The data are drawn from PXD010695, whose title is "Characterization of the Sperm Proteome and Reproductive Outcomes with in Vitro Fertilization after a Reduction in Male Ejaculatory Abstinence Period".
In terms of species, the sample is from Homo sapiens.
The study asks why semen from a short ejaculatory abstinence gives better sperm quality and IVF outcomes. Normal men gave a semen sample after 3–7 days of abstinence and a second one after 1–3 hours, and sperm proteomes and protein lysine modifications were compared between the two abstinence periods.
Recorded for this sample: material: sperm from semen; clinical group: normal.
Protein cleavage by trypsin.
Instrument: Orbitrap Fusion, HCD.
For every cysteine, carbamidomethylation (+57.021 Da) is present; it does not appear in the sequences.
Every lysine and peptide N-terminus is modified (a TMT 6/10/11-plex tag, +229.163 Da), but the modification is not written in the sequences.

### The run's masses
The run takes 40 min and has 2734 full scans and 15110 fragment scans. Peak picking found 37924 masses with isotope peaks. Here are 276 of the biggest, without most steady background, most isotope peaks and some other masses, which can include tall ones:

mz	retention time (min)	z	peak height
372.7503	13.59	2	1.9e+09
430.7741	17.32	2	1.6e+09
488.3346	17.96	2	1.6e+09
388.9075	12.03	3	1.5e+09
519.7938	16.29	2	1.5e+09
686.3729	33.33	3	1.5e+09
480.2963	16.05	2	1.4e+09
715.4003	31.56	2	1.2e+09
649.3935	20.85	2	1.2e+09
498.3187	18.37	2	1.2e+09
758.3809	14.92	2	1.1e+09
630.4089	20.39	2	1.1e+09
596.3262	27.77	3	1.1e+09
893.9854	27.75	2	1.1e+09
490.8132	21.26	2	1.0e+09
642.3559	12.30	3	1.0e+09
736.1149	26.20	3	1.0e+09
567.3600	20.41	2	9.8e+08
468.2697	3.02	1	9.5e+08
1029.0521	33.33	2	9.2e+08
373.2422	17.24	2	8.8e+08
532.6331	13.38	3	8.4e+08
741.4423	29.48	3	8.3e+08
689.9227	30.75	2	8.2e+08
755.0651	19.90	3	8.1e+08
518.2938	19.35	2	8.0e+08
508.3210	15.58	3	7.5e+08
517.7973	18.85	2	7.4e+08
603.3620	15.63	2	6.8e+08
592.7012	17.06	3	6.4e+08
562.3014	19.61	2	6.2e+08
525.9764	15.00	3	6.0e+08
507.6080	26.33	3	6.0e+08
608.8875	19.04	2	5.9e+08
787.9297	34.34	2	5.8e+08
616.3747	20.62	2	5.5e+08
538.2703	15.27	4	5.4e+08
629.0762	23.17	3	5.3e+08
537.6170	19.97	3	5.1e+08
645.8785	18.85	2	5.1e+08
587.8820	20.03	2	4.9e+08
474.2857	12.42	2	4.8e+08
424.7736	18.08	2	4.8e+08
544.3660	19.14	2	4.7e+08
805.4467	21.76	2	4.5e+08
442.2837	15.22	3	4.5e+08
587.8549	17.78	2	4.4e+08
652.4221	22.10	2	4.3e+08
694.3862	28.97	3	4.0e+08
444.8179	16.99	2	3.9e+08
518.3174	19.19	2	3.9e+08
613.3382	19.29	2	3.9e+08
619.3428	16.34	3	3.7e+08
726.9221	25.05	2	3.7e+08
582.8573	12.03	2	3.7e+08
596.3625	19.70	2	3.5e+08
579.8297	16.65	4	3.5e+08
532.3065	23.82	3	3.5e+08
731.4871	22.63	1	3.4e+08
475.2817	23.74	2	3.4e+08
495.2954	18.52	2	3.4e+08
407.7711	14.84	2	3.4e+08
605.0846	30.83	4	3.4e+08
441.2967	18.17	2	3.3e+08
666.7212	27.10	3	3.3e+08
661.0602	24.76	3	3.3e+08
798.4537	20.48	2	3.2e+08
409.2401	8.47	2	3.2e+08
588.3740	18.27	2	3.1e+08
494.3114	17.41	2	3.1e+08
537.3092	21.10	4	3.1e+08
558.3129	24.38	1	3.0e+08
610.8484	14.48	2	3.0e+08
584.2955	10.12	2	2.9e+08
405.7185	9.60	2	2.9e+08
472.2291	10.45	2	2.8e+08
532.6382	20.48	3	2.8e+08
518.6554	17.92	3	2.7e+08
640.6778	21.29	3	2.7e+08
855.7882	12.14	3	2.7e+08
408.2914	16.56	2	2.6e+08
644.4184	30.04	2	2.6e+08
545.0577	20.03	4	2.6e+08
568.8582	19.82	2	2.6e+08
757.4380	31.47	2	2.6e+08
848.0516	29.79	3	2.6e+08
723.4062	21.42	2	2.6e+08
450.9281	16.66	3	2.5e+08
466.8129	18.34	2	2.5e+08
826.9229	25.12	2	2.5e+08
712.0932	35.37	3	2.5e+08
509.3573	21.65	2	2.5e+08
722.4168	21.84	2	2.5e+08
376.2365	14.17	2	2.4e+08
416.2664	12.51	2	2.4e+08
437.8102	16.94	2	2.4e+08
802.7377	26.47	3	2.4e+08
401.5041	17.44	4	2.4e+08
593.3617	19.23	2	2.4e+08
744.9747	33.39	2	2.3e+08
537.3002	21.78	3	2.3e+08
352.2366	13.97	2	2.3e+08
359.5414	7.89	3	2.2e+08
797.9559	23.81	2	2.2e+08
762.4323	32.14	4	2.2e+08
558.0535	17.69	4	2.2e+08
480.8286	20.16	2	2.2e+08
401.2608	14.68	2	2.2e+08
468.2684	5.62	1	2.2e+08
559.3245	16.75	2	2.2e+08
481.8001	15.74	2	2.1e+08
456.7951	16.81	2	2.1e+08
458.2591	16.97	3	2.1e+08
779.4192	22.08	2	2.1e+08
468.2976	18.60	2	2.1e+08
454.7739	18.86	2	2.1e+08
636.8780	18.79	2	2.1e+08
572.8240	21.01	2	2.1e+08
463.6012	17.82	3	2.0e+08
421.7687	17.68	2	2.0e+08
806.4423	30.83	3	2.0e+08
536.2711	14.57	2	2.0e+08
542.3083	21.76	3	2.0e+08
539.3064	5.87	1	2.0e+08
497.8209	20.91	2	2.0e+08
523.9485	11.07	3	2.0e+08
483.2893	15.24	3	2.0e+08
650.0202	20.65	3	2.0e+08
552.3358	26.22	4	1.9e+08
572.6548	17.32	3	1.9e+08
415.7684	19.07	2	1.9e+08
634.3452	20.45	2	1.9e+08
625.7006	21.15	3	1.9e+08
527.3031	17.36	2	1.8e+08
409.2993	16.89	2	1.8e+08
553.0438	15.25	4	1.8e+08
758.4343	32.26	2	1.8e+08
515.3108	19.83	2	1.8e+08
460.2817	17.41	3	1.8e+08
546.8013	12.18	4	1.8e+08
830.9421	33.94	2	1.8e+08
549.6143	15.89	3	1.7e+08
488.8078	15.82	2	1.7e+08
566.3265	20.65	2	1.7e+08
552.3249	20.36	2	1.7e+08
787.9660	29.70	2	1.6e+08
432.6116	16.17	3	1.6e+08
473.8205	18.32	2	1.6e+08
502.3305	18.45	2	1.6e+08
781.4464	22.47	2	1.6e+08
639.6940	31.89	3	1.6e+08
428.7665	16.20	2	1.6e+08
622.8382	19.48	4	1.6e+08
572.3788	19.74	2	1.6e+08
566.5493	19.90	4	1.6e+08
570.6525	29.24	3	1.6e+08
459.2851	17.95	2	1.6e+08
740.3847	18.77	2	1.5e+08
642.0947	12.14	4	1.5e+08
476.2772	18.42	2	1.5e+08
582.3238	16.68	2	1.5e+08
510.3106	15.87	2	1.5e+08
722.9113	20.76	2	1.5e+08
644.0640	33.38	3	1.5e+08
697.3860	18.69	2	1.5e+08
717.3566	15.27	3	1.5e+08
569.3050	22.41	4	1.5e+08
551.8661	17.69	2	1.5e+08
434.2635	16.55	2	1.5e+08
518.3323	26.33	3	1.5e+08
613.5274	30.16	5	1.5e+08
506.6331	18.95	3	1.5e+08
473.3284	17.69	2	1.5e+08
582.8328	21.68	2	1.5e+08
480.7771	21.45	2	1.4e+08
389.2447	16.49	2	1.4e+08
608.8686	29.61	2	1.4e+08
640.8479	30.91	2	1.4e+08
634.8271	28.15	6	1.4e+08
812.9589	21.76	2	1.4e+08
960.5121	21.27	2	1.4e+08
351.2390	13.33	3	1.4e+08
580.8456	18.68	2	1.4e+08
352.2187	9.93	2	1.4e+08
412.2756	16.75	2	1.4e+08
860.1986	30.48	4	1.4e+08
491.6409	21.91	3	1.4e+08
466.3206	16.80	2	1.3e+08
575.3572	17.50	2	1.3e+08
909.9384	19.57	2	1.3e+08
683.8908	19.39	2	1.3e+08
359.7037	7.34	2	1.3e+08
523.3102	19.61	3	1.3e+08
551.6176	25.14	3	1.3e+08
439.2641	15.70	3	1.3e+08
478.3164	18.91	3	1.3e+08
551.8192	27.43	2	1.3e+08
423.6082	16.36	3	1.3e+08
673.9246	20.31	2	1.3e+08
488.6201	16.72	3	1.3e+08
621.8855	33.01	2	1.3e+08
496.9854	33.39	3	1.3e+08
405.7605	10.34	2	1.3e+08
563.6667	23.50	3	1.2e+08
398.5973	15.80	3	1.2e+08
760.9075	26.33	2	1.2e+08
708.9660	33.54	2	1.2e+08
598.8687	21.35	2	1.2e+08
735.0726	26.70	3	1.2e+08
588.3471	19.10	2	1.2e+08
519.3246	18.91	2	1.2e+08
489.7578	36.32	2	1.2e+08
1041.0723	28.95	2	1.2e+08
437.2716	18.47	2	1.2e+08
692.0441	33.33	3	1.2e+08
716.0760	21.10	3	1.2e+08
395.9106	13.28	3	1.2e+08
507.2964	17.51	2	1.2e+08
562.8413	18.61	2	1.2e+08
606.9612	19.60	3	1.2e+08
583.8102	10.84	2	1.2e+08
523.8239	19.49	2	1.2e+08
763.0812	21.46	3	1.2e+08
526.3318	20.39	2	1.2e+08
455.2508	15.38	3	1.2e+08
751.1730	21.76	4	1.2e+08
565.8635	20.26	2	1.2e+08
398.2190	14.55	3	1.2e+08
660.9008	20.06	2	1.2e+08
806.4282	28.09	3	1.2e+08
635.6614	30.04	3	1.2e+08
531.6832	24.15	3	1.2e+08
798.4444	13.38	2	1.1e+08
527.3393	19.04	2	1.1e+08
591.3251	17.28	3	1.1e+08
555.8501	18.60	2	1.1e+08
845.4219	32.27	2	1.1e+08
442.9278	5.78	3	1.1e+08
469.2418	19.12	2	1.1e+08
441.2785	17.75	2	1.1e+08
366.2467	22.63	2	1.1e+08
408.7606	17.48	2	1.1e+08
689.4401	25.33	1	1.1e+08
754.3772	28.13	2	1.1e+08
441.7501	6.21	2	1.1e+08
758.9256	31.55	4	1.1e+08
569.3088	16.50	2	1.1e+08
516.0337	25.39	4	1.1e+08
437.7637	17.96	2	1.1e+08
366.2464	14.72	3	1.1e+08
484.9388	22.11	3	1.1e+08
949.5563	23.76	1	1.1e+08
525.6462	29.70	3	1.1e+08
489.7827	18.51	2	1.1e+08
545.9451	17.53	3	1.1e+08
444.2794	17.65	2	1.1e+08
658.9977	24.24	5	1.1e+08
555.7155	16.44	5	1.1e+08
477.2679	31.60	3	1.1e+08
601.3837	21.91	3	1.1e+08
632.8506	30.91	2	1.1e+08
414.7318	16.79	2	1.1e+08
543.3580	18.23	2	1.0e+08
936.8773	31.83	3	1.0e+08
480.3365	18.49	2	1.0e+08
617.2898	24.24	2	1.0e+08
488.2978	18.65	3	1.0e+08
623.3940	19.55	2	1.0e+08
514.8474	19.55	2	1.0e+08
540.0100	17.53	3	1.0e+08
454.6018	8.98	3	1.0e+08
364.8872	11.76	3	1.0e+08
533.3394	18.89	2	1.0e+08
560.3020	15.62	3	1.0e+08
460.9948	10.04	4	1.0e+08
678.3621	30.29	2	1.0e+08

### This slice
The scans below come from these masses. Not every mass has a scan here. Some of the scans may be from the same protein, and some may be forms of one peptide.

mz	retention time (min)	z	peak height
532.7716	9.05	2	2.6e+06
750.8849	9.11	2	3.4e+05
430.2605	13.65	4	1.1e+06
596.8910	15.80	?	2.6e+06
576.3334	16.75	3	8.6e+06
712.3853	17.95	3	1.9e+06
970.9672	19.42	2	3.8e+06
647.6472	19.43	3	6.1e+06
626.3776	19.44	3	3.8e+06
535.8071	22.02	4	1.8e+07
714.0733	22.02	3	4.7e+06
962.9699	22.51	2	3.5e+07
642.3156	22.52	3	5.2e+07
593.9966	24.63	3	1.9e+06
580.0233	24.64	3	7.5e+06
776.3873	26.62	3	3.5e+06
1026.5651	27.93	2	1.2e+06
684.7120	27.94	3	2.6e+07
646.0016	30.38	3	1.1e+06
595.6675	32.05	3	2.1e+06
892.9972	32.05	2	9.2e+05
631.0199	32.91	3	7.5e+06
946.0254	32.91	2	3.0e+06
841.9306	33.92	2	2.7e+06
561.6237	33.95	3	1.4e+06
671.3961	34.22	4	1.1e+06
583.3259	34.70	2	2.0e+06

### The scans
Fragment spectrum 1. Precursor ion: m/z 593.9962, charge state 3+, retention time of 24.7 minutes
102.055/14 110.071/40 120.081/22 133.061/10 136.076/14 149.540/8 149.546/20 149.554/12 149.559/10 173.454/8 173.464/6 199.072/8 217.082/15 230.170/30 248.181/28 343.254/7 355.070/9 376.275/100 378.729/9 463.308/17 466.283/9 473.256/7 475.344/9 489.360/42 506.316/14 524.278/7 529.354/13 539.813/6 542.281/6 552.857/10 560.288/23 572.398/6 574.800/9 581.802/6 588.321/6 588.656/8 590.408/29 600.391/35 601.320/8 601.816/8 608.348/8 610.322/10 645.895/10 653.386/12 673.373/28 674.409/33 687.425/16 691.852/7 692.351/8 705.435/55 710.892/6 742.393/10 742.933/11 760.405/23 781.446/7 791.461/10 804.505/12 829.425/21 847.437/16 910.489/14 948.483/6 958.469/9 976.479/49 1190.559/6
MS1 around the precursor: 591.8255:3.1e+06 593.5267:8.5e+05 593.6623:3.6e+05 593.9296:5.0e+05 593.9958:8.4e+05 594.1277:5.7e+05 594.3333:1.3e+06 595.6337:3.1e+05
Best hit: QDSLSSEVDTLK - 99%
Protein: Golgin subfamily A member 3 (GOLGA3, Q08378)
Fragment assignments: 102.055 (imm. E), 199.072 (internal SE-H2O), 217.082 (internal SE), 230.170 (intact tag), 376.275 (y1), 473.256 (b2), 489.360 (y2), 542.281 (b3-H2O), 560.288 (b3), 572.398 (y3-H2O), 588.321 (precursor-NH3+++), 588.656 (precursor-NH3+++ iso1), 590.408 (y3), 673.373 (b4), 687.425 (y4-H2O), 705.435 (y4), 742.393 (b5-H2O), 760.405 (b5), 804.505 (y5), 829.425 (b6-H2O), 847.437 (b6), 948.483 (a7), 958.469 (b7-H2O), 976.479 (b7)

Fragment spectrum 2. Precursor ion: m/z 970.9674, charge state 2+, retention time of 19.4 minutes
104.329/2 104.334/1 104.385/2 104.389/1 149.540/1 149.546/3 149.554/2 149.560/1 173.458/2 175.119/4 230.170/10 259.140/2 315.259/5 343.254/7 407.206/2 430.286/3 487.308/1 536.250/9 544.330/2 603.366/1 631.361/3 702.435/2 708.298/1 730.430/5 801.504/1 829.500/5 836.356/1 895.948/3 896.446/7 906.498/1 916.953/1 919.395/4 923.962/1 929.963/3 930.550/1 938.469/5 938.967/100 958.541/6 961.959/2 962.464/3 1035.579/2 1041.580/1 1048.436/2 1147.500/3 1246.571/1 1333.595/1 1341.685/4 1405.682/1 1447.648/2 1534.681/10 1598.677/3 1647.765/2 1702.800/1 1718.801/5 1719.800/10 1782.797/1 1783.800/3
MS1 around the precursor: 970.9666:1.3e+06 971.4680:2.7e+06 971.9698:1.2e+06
Best hit: ISGGSVVEM(ox)QGDEMTR - 99%
Protein: Isocitrate dehydrogenase [NADP] cytoplasmic (IDH1, O75874)
Fragment assignments: 175.119 (y1), 230.170 (intact tag), 259.140 (y2-NH3), 315.259 (a1), 343.254 (b1), 407.206 (y3), 430.286 (b2), 487.308 (b3), 536.250 (y4), 544.330 (b4), 603.366 (a5), 631.361 (b5), 702.435 (a6), 708.298 (y6), 730.430 (b6), 801.504 (a7), 829.500 (b7), 836.356 (y7), 919.395 (y8-CH4SO), 930.550 (a8), 938.967 (precursor-CH4SO++), 958.541 (b8), 961.959 (precursor-H2O++), 962.464 (precursor-H2O++ iso1), 1041.580 (b9-CH4SO), 1048.436 (y9-CH4SO), 1147.500 (y10-CH4SO), 1246.571 (y11-CH4SO), 1341.685 (b12-CH4SO), 1405.682 (b12), 1447.648 (y14-CH4SO), 1534.681 (y15-CH4SO), 1598.677 (y15), 1647.765 (b14-H2O)

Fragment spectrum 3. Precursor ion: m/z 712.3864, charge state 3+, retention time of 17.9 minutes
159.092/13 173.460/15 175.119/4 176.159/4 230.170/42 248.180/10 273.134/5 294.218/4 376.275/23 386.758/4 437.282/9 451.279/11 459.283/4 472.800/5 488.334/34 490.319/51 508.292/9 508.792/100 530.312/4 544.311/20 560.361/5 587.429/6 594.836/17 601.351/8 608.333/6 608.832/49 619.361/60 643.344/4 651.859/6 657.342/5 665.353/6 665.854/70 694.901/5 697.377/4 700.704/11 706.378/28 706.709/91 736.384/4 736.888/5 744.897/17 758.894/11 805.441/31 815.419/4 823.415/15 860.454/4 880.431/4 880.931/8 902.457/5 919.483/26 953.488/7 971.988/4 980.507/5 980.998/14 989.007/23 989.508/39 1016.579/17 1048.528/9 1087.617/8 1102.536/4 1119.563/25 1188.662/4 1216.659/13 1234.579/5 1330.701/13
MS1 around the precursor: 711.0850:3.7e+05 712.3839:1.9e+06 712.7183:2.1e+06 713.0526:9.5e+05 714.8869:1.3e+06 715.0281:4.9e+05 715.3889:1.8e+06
Best hit: KANEDAENWENK - 99%
Protein: Testis-specific gene 10 protein (TSGA10, Q9BZW7)
Fragment assignments: 159.092 (imm. W), 230.170 (intact tag), 294.218 (b1++), 376.275 (y1), 386.758 (b3++), 451.279 (b4++), 490.319 (y2), 508.792 (b5++), 544.311 (b6++), 587.429 (b1), 601.351 (y3-H2O), 608.832 (b7++), 619.361 (y3), 657.342 (b8-NH3++), 665.854 (b8++), 706.378 (precursor-H2O+++), 706.709 (precursor-NH3+++), 758.894 (b9++), 805.441 (y4), 823.415 (b10++), 880.431 (b11++), 880.931 (b11++ iso1), 902.457 (y5-NH3), 919.483 (y5), 1016.579 (b5), 1048.528 (y6), 1087.617 (b6), 1102.536 (y7-NH3), 1119.563 (y7), 1188.662 (a7), 1216.659 (b7), 1234.579 (y8), 1330.701 (b8)

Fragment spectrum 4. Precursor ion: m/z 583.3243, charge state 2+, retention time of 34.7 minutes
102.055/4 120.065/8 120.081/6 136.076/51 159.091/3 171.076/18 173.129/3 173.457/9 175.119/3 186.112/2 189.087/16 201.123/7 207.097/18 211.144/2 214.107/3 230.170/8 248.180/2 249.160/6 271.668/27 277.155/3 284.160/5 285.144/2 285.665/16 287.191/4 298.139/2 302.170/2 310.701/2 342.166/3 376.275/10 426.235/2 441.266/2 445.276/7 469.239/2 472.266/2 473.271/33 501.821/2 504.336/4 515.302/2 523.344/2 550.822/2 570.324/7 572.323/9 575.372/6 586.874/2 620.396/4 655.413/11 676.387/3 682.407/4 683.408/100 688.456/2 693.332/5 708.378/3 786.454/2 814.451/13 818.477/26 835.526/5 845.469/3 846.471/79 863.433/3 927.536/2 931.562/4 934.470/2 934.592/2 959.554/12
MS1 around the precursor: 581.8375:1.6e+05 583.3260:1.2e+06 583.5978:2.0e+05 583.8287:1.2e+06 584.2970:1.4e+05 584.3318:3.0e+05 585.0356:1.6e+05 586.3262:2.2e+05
Best hit: GWPLYLST - 99%
Protein: Isocitrate dehydrogenase [NADP] cytoplasmic (IDH1, O75874)
Fragment assignments: 102.055 (y1-H2O), 120.065 (y1), 136.076 (imm. Y), 159.091 (imm. W), 173.129 (internal LS-CO), 189.087 (y2-H2O), 201.123 (internal LS), 207.097 (y2), 211.144 (internal PL), 230.170 (intact tag), 249.160 (internal LY-CO), 277.155 (internal LY), 287.191 (b1), 302.170 (y3-H2O), 445.276 (a2), 473.271 (b2), 570.324 (b3), 655.413 (a4), 683.408 (b4), 818.477 (a5), 846.471 (b5), 931.562 (a6), 959.554 (b6)

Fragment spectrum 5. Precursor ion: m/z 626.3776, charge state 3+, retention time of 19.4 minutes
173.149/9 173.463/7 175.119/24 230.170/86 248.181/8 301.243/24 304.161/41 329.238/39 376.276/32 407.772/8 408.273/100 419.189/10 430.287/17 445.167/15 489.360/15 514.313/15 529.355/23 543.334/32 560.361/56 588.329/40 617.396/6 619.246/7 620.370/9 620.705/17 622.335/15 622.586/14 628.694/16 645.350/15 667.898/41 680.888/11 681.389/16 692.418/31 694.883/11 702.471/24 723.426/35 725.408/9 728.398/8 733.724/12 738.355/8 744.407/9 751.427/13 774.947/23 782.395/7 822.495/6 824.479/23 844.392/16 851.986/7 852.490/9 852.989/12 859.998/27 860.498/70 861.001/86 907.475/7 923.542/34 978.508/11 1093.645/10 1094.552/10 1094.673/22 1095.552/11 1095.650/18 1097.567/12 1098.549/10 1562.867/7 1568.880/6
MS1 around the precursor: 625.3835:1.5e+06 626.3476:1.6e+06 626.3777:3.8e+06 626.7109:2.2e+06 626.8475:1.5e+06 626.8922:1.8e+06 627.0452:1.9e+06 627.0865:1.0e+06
Best hit: VVDCKDNVIK - 99%
Protein: Dynein regulatory complex subunit 2 (CCDC65, Q8IXS2)
Fragment assignments: 230.170 (intact tag), 301.243 (a1), 329.238 (b1), 376.276 (y1), 489.360 (y2), 543.334 (b3), 588.329 (b6++), 620.370 (precursor-H2O+++), 620.705 (precursor-NH3+++), 645.350 (b7++), 667.898 (y7++), 694.883 (b8++), 702.471 (y4), 725.408 (y8++), 751.427 (b9++), 774.947 (y9++)

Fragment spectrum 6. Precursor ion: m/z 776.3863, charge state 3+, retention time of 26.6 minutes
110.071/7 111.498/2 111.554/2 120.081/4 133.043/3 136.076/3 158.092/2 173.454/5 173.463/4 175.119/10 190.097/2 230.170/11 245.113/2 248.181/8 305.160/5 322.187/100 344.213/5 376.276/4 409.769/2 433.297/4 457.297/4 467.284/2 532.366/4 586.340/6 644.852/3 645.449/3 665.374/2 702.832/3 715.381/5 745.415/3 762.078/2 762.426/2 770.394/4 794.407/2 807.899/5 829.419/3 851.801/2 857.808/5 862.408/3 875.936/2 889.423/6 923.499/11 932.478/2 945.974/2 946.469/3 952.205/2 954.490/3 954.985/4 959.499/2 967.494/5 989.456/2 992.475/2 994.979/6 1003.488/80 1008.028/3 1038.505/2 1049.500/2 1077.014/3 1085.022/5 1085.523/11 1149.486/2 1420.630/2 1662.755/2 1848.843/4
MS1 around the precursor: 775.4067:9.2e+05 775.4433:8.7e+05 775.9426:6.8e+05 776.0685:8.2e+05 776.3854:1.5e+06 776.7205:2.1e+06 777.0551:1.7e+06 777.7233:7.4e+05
Best hit: NLEENCCVRPLYIDFR - 99%
Protein: Transforming growth factor beta-3 proprotein (TGFB3, P10600)
Fragment assignments: 120.081 (imm. F), 133.043 (imm. C(cam)), 136.076 (imm. Y), 158.092 (y1-NH3), 175.119 (y1), 230.170 (intact tag), 305.160 (y2-NH3), 322.187 (y2), 344.213 (b1), 457.297 (b2), 586.340 (b3), 702.832 (b9++), 715.381 (b4), 807.899 (b11++), 829.419 (b5), 862.408 (y13-H2O++), 923.499 (y7), 945.974 (b13++), 946.469 (b13++ iso1), 989.456 (b6), 992.475 (y15++), 994.979 (b14-NH3++), 1003.488 (b14++), 1077.014 (b15++), 1149.486 (b7)

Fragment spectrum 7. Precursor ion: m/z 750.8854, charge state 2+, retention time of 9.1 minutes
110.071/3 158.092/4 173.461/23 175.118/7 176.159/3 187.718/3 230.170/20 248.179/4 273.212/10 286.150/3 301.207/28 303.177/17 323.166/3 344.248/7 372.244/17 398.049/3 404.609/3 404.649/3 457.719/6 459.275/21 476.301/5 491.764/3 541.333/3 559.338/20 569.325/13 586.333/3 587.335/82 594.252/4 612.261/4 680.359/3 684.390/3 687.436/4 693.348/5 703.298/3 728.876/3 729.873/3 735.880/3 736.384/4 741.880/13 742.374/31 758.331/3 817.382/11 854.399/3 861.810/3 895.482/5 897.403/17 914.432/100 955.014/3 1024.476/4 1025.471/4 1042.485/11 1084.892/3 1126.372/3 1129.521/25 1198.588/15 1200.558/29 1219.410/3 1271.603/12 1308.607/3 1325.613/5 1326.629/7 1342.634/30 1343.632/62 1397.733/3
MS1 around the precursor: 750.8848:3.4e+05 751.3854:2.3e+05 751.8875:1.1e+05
Best hit: AASQPPNSSEAGR - 99%
Protein: Ena/VASP-like protein (EVL, Q9UI08)
Fragment assignments: 158.092 (y1-NH3), 175.118 (y1), 230.170 (intact tag), 273.212 (a1), 286.150 (y3-NH3), 301.207 (b1), 303.177 (y3), 344.248 (a2), 372.244 (b2), 457.719 (y9++), 459.275 (b3), 559.338 (a4), 569.325 (b4-H2O), 587.335 (b4), 612.261 (internal PPNSSE), 684.390 (b5), 703.298 (y7-NH3), 741.880 (precursor-H2O++), 742.374 (precursor-NH3++), 817.382 (y8), 895.482 (b7), 897.403 (y9-NH3), 914.432 (y9), 1024.476 (y10-H2O), 1025.471 (y10-NH3), 1042.485 (y10), 1129.521 (y11), 1198.588 (b10), 1200.558 (y12)

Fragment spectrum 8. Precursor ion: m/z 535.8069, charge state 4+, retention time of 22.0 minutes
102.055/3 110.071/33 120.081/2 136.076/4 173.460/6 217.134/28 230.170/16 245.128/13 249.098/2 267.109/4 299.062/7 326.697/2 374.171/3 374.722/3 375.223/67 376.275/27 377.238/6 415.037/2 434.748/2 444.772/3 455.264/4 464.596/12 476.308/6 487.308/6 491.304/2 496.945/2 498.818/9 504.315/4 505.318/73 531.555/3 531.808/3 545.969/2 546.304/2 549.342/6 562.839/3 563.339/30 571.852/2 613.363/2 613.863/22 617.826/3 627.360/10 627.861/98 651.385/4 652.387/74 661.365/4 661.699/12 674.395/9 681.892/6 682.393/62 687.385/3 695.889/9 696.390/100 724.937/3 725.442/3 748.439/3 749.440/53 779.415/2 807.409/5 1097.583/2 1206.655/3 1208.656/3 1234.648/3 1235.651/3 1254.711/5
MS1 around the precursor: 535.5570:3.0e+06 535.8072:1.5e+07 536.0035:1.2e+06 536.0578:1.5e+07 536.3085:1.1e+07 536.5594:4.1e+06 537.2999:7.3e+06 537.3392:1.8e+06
Best hit: FVYKEEHPFEK - 99%
Protein: Gamma-aminobutyric acid receptor-associated protein (GABARAP, O95166)
Fragment assignments: 102.055 (imm. E), 110.071 (imm. H), 120.081 (imm. F), 136.076 (imm. Y), 217.134 (internal PF-CO), 230.170 (intact tag), 245.128 (internal PF), 249.098 (internal EH-H2O), 267.109 (internal EH), 326.697 (y3++), 374.171 (internal PFE), 375.223 (y4++), 376.275 (y1), 377.238 (b1), 434.748 (y5-H2O++), 464.596 (b7+++), 476.308 (b2), 487.308 (y2-H2O), 496.945 (b8+++), 498.818 (b4++), 505.318 (y2), 531.555 (precursor-NH3++++), 531.808 (precursor-NH3++++ iso1), 545.969 (b9+++), 546.304 (b9+++ iso1), 563.339 (b5++), 627.861 (b6++), 652.387 (y3), 687.385 (b7-H2O++), 696.390 (b7++), 749.440 (y4), 779.415 (internal YKEE), 1254.711 (b6)

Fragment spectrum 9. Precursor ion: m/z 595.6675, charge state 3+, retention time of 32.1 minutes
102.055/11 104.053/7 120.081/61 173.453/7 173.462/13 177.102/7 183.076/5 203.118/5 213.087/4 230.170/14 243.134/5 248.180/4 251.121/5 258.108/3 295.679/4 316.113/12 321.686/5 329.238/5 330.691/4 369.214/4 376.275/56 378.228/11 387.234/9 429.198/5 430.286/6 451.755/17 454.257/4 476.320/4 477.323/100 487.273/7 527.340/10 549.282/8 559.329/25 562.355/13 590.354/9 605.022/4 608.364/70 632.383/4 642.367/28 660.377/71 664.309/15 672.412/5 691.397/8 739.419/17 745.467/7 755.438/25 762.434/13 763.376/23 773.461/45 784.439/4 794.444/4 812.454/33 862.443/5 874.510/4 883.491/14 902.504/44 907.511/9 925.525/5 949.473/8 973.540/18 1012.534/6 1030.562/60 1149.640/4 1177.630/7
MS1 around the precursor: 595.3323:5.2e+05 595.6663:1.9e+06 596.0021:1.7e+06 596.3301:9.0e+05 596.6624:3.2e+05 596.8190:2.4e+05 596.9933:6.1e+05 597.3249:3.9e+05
Best hit: SIETIEAGFMTK - 99%
Protein: Isocitrate dehydrogenase [NADP] cytoplasmic (IDH1, O75874)
Fragment assignments: 102.055 (imm. E), 104.053 (imm. M), 120.081 (imm. F), 230.170 (intact tag), 243.134 (internal IE), 258.108 (internal EAG), 295.679 (y3-H2O++), 369.214 (y4-H2O++), 376.275 (y1), 430.286 (b2), 477.323 (y2), 559.329 (b3), 590.354 (y3-H2O), 608.364 (y3), 632.383 (a4), 642.367 (b4-H2O), 660.377 (b4), 745.467 (a5), 755.438 (y4), 773.461 (b5), 794.444 (y5-H2O), 812.454 (y5), 874.510 (a6), 883.491 (y6), 902.504 (b6), 973.540 (b7), 1012.534 (y7), 1030.562 (b8), 1149.640 (a9), 1177.630 (b9)

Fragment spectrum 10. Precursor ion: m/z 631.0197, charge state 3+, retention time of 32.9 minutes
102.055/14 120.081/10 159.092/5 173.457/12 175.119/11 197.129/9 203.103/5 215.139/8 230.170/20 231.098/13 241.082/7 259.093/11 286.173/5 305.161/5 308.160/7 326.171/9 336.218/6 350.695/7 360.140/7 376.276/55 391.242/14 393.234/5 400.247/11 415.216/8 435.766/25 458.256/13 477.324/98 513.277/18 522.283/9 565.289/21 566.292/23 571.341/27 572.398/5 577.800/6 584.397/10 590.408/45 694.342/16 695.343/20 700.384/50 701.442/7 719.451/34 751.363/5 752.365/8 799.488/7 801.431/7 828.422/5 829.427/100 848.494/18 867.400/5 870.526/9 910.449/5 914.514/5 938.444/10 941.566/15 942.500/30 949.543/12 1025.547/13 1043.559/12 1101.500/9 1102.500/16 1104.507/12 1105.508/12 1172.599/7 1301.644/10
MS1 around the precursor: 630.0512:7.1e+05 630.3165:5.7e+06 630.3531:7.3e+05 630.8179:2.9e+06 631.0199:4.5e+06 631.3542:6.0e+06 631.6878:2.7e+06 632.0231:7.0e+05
Best hit: NNLEELTEELTK - 99%
Protein: Dynein regulatory complex subunit 2 (CCDC65, Q8IXS2)
Fragment assignments: 102.055 (imm. E), 197.129 (internal LT-H2O), 203.103 (internal TE-CO), 215.139 (internal LT), 230.170 (intact tag), 231.098 (internal TE), 241.082 (internal EE-H2O), 259.093 (internal EE), 360.140 (internal TEE), 376.276 (y1), 458.256 (b2), 477.324 (y2), 571.341 (b3), 572.398 (y3-H2O), 590.408 (y3), 700.384 (b4), 701.442 (y4-H2O), 719.451 (y4), 801.431 (a5), 829.427 (b5), 848.494 (y5), 949.543 (y6), 1025.547 (b7-H2O), 1043.559 (b7), 1172.599 (b8), 1301.644 (b9)

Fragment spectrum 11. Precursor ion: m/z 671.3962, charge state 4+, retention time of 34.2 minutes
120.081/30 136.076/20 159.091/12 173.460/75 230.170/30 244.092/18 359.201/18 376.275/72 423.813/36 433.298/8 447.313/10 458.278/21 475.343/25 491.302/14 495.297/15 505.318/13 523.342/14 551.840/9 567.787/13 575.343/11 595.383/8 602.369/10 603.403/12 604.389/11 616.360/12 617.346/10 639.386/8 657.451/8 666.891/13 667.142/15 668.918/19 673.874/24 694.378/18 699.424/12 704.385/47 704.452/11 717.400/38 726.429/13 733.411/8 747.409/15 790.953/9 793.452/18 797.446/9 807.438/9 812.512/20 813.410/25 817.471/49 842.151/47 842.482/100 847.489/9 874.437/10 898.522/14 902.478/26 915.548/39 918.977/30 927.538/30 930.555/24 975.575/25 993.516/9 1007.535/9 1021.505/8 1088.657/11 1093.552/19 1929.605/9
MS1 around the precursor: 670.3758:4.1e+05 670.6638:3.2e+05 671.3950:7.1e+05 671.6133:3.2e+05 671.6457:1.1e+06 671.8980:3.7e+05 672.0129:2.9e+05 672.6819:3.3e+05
Best hit: KLCELEDFVEDLKK - 99%
Protein: Sickle tail protein homolog (KIAA1217, Q5T5P2)
Fragment assignments: 120.081 (imm. F), 230.170 (intact tag), 376.275 (y1), 423.813 (y3++), 495.297 (b4++), 551.840 (b5++), 595.383 (y6++), 616.360 (b6++), 666.891 (precursor-H2O++++), 667.142 (precursor-NH3++++), 668.918 (y7++), 673.874 (b7++), 726.429 (y8++), 747.409 (b8++), 790.953 (y9++), 847.489 (y10++), 918.977 (b11++)

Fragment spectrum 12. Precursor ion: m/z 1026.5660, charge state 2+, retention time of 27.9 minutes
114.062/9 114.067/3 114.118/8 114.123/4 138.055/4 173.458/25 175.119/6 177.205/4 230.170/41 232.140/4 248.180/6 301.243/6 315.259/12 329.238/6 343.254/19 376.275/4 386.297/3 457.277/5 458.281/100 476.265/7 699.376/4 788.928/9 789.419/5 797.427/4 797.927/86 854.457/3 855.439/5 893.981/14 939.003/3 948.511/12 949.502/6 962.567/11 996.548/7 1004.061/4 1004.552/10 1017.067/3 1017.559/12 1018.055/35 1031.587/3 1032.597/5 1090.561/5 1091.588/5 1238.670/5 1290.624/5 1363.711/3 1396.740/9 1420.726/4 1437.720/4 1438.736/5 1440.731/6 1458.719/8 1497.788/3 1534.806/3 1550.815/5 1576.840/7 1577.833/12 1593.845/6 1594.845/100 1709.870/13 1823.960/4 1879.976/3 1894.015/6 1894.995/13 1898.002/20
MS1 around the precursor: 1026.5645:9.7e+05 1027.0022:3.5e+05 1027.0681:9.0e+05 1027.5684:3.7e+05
Best hit: LDPTGTFEKEMIGR - 99%
Protein: 2,4-dienoyl-CoA reductase [(3E)-enoyl-CoA-producing], mitochondrial (DECR1, Q16698)
Fragment assignments: 175.119 (y1), 230.170 (intact tag), 232.140 (y2), 315.259 (a1), 343.254 (b1), 458.281 (b2), 476.265 (y4), 788.928 (b10++), 789.419 (y12-NH3++), 797.927 (y12++), 854.457 (b11++), 855.439 (y13++), 962.567 (y6), 1017.559 (precursor-H2O++), 1018.055 (precursor-NH3++), 1090.561 (b8), 1238.670 (y8), 1396.740 (y10), 1497.788 (y11), 1594.845 (y12), 1709.870 (y13)

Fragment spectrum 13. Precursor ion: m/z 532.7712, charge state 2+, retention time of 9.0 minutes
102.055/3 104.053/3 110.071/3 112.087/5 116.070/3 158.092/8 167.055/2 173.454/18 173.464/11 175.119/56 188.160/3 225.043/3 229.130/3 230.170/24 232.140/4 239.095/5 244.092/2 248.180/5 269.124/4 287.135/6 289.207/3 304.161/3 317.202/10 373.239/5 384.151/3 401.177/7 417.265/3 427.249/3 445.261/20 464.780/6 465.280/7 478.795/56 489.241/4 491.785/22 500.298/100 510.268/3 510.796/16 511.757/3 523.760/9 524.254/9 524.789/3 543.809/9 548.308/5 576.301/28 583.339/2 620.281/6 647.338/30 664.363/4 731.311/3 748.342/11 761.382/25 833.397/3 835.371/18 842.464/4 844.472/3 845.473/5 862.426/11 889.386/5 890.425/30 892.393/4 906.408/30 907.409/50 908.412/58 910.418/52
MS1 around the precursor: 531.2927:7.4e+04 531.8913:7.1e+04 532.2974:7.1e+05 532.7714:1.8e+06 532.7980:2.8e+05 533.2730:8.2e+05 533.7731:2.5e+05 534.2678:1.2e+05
Best hit: SQMANER - 99%
Protein: Testis-specific gene 10 protein (TSGA10, Q9BZW7)
Fragment assignments: 102.055 (imm. E), 104.053 (imm. M), 112.087 (imm. R-NH3), 158.092 (y1-NH3), 175.119 (y1), 230.170 (intact tag), 287.135 (y2-NH3), 289.207 (a1), 304.161 (y2), 317.202 (b1), 401.177 (y3-NH3), 417.265 (a2), 427.249 (b2-H2O), 445.261 (b2), 489.241 (y4), 523.760 (precursor-H2O++), 524.254 (precursor-NH3++), 548.308 (a3), 576.301 (b3), 620.281 (y5), 647.338 (b4), 731.311 (y6-NH3), 748.342 (y6), 761.382 (b5), 862.426 (a6), 890.425 (b6)

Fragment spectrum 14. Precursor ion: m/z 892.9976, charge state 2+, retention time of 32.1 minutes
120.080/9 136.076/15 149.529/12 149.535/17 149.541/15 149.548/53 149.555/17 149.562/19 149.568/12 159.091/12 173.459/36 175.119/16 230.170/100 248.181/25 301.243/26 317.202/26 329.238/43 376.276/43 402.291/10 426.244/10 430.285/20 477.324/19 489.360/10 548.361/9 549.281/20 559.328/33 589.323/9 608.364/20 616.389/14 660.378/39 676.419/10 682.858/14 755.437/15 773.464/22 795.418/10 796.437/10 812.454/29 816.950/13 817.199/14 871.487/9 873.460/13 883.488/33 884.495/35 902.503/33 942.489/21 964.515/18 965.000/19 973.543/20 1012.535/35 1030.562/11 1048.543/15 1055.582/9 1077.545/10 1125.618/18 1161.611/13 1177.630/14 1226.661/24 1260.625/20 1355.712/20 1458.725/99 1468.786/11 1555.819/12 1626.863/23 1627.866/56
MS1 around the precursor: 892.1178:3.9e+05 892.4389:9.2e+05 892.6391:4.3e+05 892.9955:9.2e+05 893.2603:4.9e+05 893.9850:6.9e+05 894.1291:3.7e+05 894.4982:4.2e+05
The same neutral mass as scan 9, at another charge and at about the same time. The peaks in common include scan 9's b9, y1, y2, y3, y4, y5, y6 and y7.
Best hit: SIETIEAGFMTK - 99%
Protein: Isocitrate dehydrogenase [NADP] cytoplasmic (IDH1, O75874)
Fragment assignments: 120.080 (imm. F), 230.170 (intact tag), 317.202 (b1), 376.276 (y1), 402.291 (a2), 430.285 (b2), 477.324 (y2), 559.328 (b3), 608.364 (y3), 660.378 (b4), 755.437 (y4), 773.464 (b5), 812.454 (y5), 883.488 (y6), 884.495 (y6 iso1), 902.503 (b6), 973.543 (b7), 1012.535 (y7), 1030.562 (b8), 1125.618 (y8), 1177.630 (b9), 1226.661 (y9), 1355.712 (y10), 1468.786 (y11)

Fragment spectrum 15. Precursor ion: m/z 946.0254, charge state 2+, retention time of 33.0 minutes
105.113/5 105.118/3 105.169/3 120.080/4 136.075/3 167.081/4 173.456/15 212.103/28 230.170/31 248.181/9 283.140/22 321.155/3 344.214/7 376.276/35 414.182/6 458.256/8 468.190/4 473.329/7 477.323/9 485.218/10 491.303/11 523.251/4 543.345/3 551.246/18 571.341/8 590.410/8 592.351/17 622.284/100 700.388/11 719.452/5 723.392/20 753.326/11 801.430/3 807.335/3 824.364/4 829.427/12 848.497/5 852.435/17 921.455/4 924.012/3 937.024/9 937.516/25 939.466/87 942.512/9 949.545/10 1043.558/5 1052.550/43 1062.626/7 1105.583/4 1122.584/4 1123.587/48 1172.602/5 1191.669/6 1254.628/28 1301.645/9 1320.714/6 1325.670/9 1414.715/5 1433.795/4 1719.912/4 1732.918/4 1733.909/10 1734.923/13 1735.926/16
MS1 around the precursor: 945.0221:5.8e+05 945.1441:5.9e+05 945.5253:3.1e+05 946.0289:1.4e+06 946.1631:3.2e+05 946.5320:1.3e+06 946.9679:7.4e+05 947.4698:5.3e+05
Same neutral mass as scan 10, in a different charge state and at about the same time. Shared peaks include that scan's b8, b9, y1, y2, y3, y4, y5 and y6.
Best hit: NNLEELTEELTK - 99%
Protein: Dynein regulatory complex subunit 2 (CCDC65, Q8IXS2)
Fragment assignments: 230.170 (intact tag), 344.214 (b1), 376.276 (y1), 458.256 (b2), 477.323 (y2), 543.345 (a3), 571.341 (b3), 590.410 (y3), 700.388 (b4), 719.452 (y4), 801.430 (a5), 829.427 (b5), 848.497 (y5), 937.024 (precursor-H2O++), 937.516 (precursor-NH3++), 942.512 (b6), 949.545 (y6), 1043.558 (b7), 1062.626 (y7), 1172.602 (b8), 1191.669 (y8), 1301.645 (b9), 1320.714 (y9), 1433.795 (y10)

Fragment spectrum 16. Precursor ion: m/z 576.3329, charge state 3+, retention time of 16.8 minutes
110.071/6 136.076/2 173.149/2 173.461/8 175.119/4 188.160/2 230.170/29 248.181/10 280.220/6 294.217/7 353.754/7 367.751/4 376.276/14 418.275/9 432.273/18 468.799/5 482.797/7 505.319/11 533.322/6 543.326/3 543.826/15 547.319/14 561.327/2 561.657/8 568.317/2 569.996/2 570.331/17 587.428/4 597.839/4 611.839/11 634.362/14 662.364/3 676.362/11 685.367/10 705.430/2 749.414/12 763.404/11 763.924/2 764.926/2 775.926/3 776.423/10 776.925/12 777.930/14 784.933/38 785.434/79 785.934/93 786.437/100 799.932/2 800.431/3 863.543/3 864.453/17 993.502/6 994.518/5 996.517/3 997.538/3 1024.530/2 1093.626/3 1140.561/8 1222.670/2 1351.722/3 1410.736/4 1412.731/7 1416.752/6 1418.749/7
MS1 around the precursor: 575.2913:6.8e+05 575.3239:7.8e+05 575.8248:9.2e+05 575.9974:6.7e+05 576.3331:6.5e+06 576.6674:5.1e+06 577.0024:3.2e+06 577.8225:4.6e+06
Best hit: KFETEEEK - 99%
Protein: Dynein regulatory complex subunit 2 (CCDC65, Q8IXS2)
Fragment assignments: 230.170 (intact tag), 294.217 (b1++), 367.751 (b2++), 376.276 (y1), 432.273 (b3++), 482.797 (b4++), 505.319 (y2), 547.319 (b5++), 570.331 (precursor-H2O+++), 587.428 (b1), 611.839 (b6++), 634.362 (y3), 676.362 (b7++), 763.404 (y4), 863.543 (b3), 864.453 (y5), 993.502 (y6), 1093.626 (b5), 1140.561 (y7), 1222.670 (b6), 1351.722 (b7)

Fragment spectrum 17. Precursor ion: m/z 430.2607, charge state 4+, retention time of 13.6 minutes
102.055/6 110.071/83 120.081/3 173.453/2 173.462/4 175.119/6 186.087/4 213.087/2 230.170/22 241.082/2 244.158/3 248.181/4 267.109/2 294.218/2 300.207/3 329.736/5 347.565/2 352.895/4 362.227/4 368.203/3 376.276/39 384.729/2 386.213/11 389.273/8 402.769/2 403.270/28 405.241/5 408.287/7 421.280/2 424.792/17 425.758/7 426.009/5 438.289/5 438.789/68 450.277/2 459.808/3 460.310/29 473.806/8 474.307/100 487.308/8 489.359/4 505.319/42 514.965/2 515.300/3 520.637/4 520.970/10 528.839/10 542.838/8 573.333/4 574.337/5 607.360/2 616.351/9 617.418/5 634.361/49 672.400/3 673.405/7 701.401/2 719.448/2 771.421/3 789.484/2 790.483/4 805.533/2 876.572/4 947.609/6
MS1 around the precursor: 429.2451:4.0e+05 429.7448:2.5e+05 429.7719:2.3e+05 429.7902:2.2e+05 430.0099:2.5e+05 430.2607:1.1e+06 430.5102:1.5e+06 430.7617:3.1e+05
Best hit: KAFAAHEEK - 99%
Protein: Nuclear receptor-binding protein 2 (NRBP2, Q9NSY0)
Fragment assignments: 102.055 (imm. E), 110.071 (imm. H), 120.081 (imm. F), 230.170 (intact tag), 244.158 (y2-H2O++), 267.109 (internal HE), 294.218 (b1++), 329.736 (b2++), 362.227 (b6+++), 376.276 (y1), 386.213 (y4++), 403.270 (b3++), 405.241 (b7+++), 425.758 (precursor-H2O++++), 426.009 (precursor-H2O++++ iso1), 438.789 (b4++), 474.307 (b5++), 487.308 (y2-H2O), 505.319 (y2), 542.838 (b6++), 607.360 (b7++), 616.351 (y3-H2O), 634.361 (y3), 771.421 (y4), 805.533 (b3), 876.572 (b4), 947.609 (b5)

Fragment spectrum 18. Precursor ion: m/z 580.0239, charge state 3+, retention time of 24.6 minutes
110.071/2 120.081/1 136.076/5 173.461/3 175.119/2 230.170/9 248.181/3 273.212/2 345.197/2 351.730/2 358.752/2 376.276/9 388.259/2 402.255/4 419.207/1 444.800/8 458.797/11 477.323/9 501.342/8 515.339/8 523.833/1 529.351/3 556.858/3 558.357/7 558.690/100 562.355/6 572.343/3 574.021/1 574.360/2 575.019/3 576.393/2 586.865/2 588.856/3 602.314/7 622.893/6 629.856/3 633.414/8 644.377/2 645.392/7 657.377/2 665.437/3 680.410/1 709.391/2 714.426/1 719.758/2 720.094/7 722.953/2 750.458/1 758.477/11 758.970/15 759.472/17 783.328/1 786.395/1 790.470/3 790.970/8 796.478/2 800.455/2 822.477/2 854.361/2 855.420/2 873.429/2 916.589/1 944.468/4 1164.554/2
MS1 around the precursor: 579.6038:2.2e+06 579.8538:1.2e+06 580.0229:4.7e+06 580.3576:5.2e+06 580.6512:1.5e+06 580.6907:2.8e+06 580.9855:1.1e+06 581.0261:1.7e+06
Best hit: DKTIIM(ox)WK - 90%
Protein: Small ribosomal subunit protein RACK1 (RACK1, P63244)
Fragment assignments: 230.170 (intact tag), 345.197 (b1), 351.730 (b2++), 376.276 (y1), 402.255 (b3++), 458.797 (b4++), 515.339 (b5++), 558.690 (precursor-CH4SO+++), 562.355 (y2), 574.021 (precursor-H2O+++), 574.360 (precursor-H2O+++ iso1), 588.856 (b6++), 645.392 (y3-CH4SO), 709.391 (y3), 758.477 (y4-CH4SO), 822.477 (y4), 916.589 (b4)
Probably mixed in: EGWPSSAYGVTK, 3+, precursor 580.65. Ions: 477.323 (y2), 576.393 (y3), 602.314 (b3), 633.414 (y4), 786.395 (b5), 796.478 (y5), 873.429 (b6), 944.468 (b7), 1164.554 (b9)

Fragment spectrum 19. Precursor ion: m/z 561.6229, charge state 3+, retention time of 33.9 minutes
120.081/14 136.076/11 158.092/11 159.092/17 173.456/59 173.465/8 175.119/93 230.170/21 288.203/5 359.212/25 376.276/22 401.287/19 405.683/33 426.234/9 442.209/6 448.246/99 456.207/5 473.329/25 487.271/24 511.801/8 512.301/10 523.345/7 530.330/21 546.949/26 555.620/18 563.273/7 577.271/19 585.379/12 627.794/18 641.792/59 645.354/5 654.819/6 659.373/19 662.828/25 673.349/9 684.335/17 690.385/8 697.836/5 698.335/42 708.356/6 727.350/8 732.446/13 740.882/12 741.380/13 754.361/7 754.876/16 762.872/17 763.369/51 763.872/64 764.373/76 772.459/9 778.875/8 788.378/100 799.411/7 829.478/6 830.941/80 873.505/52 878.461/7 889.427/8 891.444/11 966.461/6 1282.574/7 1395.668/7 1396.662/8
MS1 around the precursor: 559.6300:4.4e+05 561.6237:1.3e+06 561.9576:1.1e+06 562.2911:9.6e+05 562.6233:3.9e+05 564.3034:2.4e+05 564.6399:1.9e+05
Best hit: EQWDTIEELIR with a sodium ion in place of a proton (+21.982 Da) (unlocalised) - 90%
Protein: 2,4-dienoyl-CoA reductase [(3E)-enoyl-CoA-producing], mitochondrial (DECR1, Q16698)
Fragment assignments: 158.092 (y1-NH3), 159.092 (imm. W), 175.119 (y1), 230.170 (intact tag), 288.203 (y2), 359.212 (b1), 401.287 (y3), 448.246 (y7++), 487.271 (b2), 530.330 (y4), 555.620 (precursor-H2O+++), 645.354 (a3), 662.828 (y10++), 673.349 (b3), 788.378 (b4), 878.461 (y7-NH3), 889.427 (b5), 1282.574 (b8), 1395.668 (b9), 1396.662 (b9 iso1)

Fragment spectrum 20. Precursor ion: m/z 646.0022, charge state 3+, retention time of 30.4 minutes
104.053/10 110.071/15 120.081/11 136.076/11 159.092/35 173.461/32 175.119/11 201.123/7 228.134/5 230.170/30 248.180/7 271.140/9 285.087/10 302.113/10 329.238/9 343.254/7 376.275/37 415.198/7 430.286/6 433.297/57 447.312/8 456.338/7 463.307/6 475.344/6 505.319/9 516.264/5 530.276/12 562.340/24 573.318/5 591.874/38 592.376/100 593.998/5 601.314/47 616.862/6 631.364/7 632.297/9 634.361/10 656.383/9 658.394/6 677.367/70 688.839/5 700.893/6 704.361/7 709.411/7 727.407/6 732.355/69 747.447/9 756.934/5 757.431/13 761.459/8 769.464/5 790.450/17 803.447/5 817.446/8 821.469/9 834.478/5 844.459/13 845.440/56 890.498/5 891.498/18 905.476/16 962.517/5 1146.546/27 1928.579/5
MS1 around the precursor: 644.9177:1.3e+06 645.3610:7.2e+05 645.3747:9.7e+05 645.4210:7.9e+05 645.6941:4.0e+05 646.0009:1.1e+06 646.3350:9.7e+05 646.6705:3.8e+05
Best hit: DGQAMLWDLN(deam)EGK - 99%
Protein: Small ribosomal subunit protein RACK1 (RACK1, P63244)
Fragment assignments: 104.053 (imm. M), 159.092 (imm. W), 230.170 (intact tag), 302.113 (internal WD), 376.275 (y1), 415.198 (internal LWD), 433.297 (y2), 530.276 (b3), 562.340 (y3), 573.318 (a4), 601.314 (b4), 677.367 (y4), 704.361 (a5), 732.355 (b5), 790.450 (y5), 817.446 (a6), 845.440 (b6), 905.476 (y6), 1146.546 (b8)

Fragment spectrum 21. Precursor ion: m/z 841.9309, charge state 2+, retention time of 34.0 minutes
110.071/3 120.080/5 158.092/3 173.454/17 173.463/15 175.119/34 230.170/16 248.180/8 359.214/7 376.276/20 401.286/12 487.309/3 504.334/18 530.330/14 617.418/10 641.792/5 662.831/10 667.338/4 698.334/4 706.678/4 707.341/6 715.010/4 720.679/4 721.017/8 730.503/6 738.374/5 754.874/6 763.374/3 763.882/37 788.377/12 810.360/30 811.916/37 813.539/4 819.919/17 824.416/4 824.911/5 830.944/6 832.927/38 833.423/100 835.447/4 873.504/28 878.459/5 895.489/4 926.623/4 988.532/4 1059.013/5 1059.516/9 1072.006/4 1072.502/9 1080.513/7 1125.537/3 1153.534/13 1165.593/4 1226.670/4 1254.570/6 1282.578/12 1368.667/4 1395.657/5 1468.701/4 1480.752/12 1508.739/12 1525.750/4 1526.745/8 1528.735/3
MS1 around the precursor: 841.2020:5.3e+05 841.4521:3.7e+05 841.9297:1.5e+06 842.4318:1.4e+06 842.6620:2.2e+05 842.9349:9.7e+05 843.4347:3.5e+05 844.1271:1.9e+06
Best hit: no reliable match

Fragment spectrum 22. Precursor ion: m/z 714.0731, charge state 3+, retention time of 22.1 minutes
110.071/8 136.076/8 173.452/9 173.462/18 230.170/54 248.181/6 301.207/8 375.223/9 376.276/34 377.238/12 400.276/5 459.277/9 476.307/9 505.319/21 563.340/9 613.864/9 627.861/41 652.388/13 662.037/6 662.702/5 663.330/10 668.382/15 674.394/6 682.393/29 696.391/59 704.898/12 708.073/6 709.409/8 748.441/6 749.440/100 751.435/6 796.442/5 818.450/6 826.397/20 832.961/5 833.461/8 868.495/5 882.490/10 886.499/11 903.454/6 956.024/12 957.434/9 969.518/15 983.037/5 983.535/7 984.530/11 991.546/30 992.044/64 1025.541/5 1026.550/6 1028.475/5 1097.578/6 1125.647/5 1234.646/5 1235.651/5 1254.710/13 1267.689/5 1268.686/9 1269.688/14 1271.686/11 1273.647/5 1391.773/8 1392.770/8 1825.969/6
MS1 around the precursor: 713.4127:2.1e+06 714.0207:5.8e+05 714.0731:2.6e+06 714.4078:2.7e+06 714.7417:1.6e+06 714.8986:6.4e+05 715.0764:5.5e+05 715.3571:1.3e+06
The same neutral mass as scan 8, in a different charge state and at about the same time. Recurring here: scan 8's b6, b6++, b7++, y1, y2, y3, y4 and y4++.
Best hit: FVYKEEHPFEK - 99%
Protein: Gamma-aminobutyric acid receptor-associated protein (GABARAP, O95166)
Fragment assignments: 110.071 (imm. H), 136.076 (imm. Y), 230.170 (intact tag), 375.223 (y4++), 376.276 (y1), 377.238 (b1), 476.307 (b2), 505.319 (y2), 563.340 (b5++), 627.861 (b6++), 652.388 (y3), 696.391 (b7++), 708.073 (precursor-H2O+++), 749.440 (y4), 818.450 (b9++), 832.961 (y9++), 833.461 (y9++ iso1), 868.495 (y5-H2O), 882.490 (y10++), 886.499 (y5), 1254.710 (b6), 1391.773 (b7), 1392.770 (b7 iso1)

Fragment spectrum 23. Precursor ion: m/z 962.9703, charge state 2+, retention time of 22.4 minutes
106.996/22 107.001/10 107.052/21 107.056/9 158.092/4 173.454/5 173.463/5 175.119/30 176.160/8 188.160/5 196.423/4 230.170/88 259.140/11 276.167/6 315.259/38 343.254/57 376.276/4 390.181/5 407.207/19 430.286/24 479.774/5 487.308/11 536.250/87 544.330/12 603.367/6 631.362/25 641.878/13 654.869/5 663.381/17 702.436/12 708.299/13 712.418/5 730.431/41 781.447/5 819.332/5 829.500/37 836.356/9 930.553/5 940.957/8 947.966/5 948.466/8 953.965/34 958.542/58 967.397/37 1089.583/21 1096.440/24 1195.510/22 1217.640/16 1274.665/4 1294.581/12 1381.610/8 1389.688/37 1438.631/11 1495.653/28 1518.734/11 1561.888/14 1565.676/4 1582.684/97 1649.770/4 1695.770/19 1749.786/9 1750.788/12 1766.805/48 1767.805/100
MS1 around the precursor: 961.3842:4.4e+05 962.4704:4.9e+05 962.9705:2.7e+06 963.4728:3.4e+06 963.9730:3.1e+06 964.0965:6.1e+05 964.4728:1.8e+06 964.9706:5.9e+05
Compared with scan 2, the neutral mass is about 15.99 Da lighter. The peaks in common include scan 2's b6, b7, b8, y1, y3, y4, y6 and y7. Shifted by that mass: that scan's b12 to 1389.688, y15 to 1582.684.
Best hit: ISGGSVVEMQGDEMTR - 99%
Protein: Isocitrate dehydrogenase [NADP] cytoplasmic (IDH1, O75874)
Fragment assignments: 158.092 (y1-NH3), 175.119 (y1), 230.170 (intact tag), 259.140 (y2-NH3), 276.167 (y2), 315.259 (a1), 343.254 (b1), 390.181 (y3-NH3), 407.207 (y3), 430.286 (b2), 487.308 (b3), 536.250 (y4), 544.330 (b4), 603.367 (a5), 631.362 (b5), 702.436 (a6), 708.299 (y6), 712.418 (b6-H2O), 730.431 (b6), 819.332 (y7-NH3), 829.500 (b7), 836.356 (y7), 953.965 (precursor-H2O++), 958.542 (b8), 967.397 (y8), 1089.583 (b9), 1096.440 (y9), 1195.510 (y10), 1217.640 (b10), 1274.665 (b11), 1294.581 (y11), 1381.610 (y12), 1389.688 (b12), 1438.631 (y13), 1495.653 (y14), 1518.734 (b13), 1582.684 (y15), 1649.770 (b14)

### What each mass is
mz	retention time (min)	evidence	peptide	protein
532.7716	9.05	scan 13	SQMANER	TSGA10
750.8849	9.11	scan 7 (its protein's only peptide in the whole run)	AASQPPNSSEAGR	EVL (rests on one peptide)
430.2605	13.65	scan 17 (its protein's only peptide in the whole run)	KAFAAHEEK	NRBP2 (rests on one peptide)
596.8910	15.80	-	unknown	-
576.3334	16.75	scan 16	KFETEEEK	CCDC65
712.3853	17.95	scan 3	KANEDAENWENK	TSGA10
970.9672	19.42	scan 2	ISGGSVVEM(ox)QGDEMTR	IDH1
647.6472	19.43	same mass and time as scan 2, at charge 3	ISGGSVVEM(ox)QGDEMTR	IDH1
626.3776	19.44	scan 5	VVDCKDNVIK	CCDC65
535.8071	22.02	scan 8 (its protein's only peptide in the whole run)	FVYKEEHPFEK	GABARAP (rests on one peptide)
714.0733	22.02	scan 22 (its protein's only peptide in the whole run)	FVYKEEHPFEK	GABARAP (rests on one peptide)
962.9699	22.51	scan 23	ISGGSVVEMQGDEMTR	IDH1
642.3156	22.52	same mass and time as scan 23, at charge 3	ISGGSVVEMQGDEMTR	IDH1
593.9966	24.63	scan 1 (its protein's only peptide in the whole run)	QDSLSSEVDTLK	GOLGA3 (rests on one peptide)
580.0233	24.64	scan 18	DKTIIM(ox)WK	RACK1
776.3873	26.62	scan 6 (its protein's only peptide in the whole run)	NLEENCCVRPLYIDFR	TGFB3 (rests on one peptide)
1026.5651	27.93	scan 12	LDPTGTFEKEMIGR	DECR1
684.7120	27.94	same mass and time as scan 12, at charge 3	LDPTGTFEKEMIGR	DECR1
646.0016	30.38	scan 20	DGQAMLWDLN(deam)EGK	RACK1
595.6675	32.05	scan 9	SIETIEAGFMTK	IDH1
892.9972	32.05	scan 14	SIETIEAGFMTK	IDH1
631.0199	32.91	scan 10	NNLEELTEELTK	CCDC65
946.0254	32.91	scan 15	NNLEELTEELTK	CCDC65
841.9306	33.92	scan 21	unknown	-
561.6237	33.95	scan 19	EQWDTIEELIR, carrying a sodium ion in place of a proton (+21.982 Da) at an undetermined site	DECR1
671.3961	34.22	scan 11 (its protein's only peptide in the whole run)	KLCELEDFVEDLKK	KIAA1217 (rests on one peptide)
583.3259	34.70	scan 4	GWPLYLST	IDH1

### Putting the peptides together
- Scans 2, 4, 9, 14 and 23: 3 peptides of Isocitrate dehydrogenase [NADP] cytoplasmic (IDH1, O75874). These scans cover residues 5-20, 204-211 and 363-374 of its 414 residues.
- Scans 3 and 13: 2 peptides of Testis-specific gene 10 protein (TSGA10, Q9BZW7). These scans cover residues 419-430 and 555-561 of its 698 residues.
- Scans 5, 10, 15 and 16: 3 peptides of Dynein regulatory complex subunit 2 (CCDC65, Q8IXS2). These scans cover residues 91-100, 355-362 and 382-393 of its 484 residues.
- Scans 12 and 19: 2 peptides of 2,4-dienoyl-CoA reductase [(3E)-enoyl-CoA-producing], mitochondrial (DECR1, Q16698). These scans cover residues 252-265 and 320-330 of its 335 residues.
- Scans 18 and 20: 2 peptides of Small ribosomal subunit protein RACK1 (RACK1, P63244). These scans cover residues 37-44 and 213-225 of its 317 residues.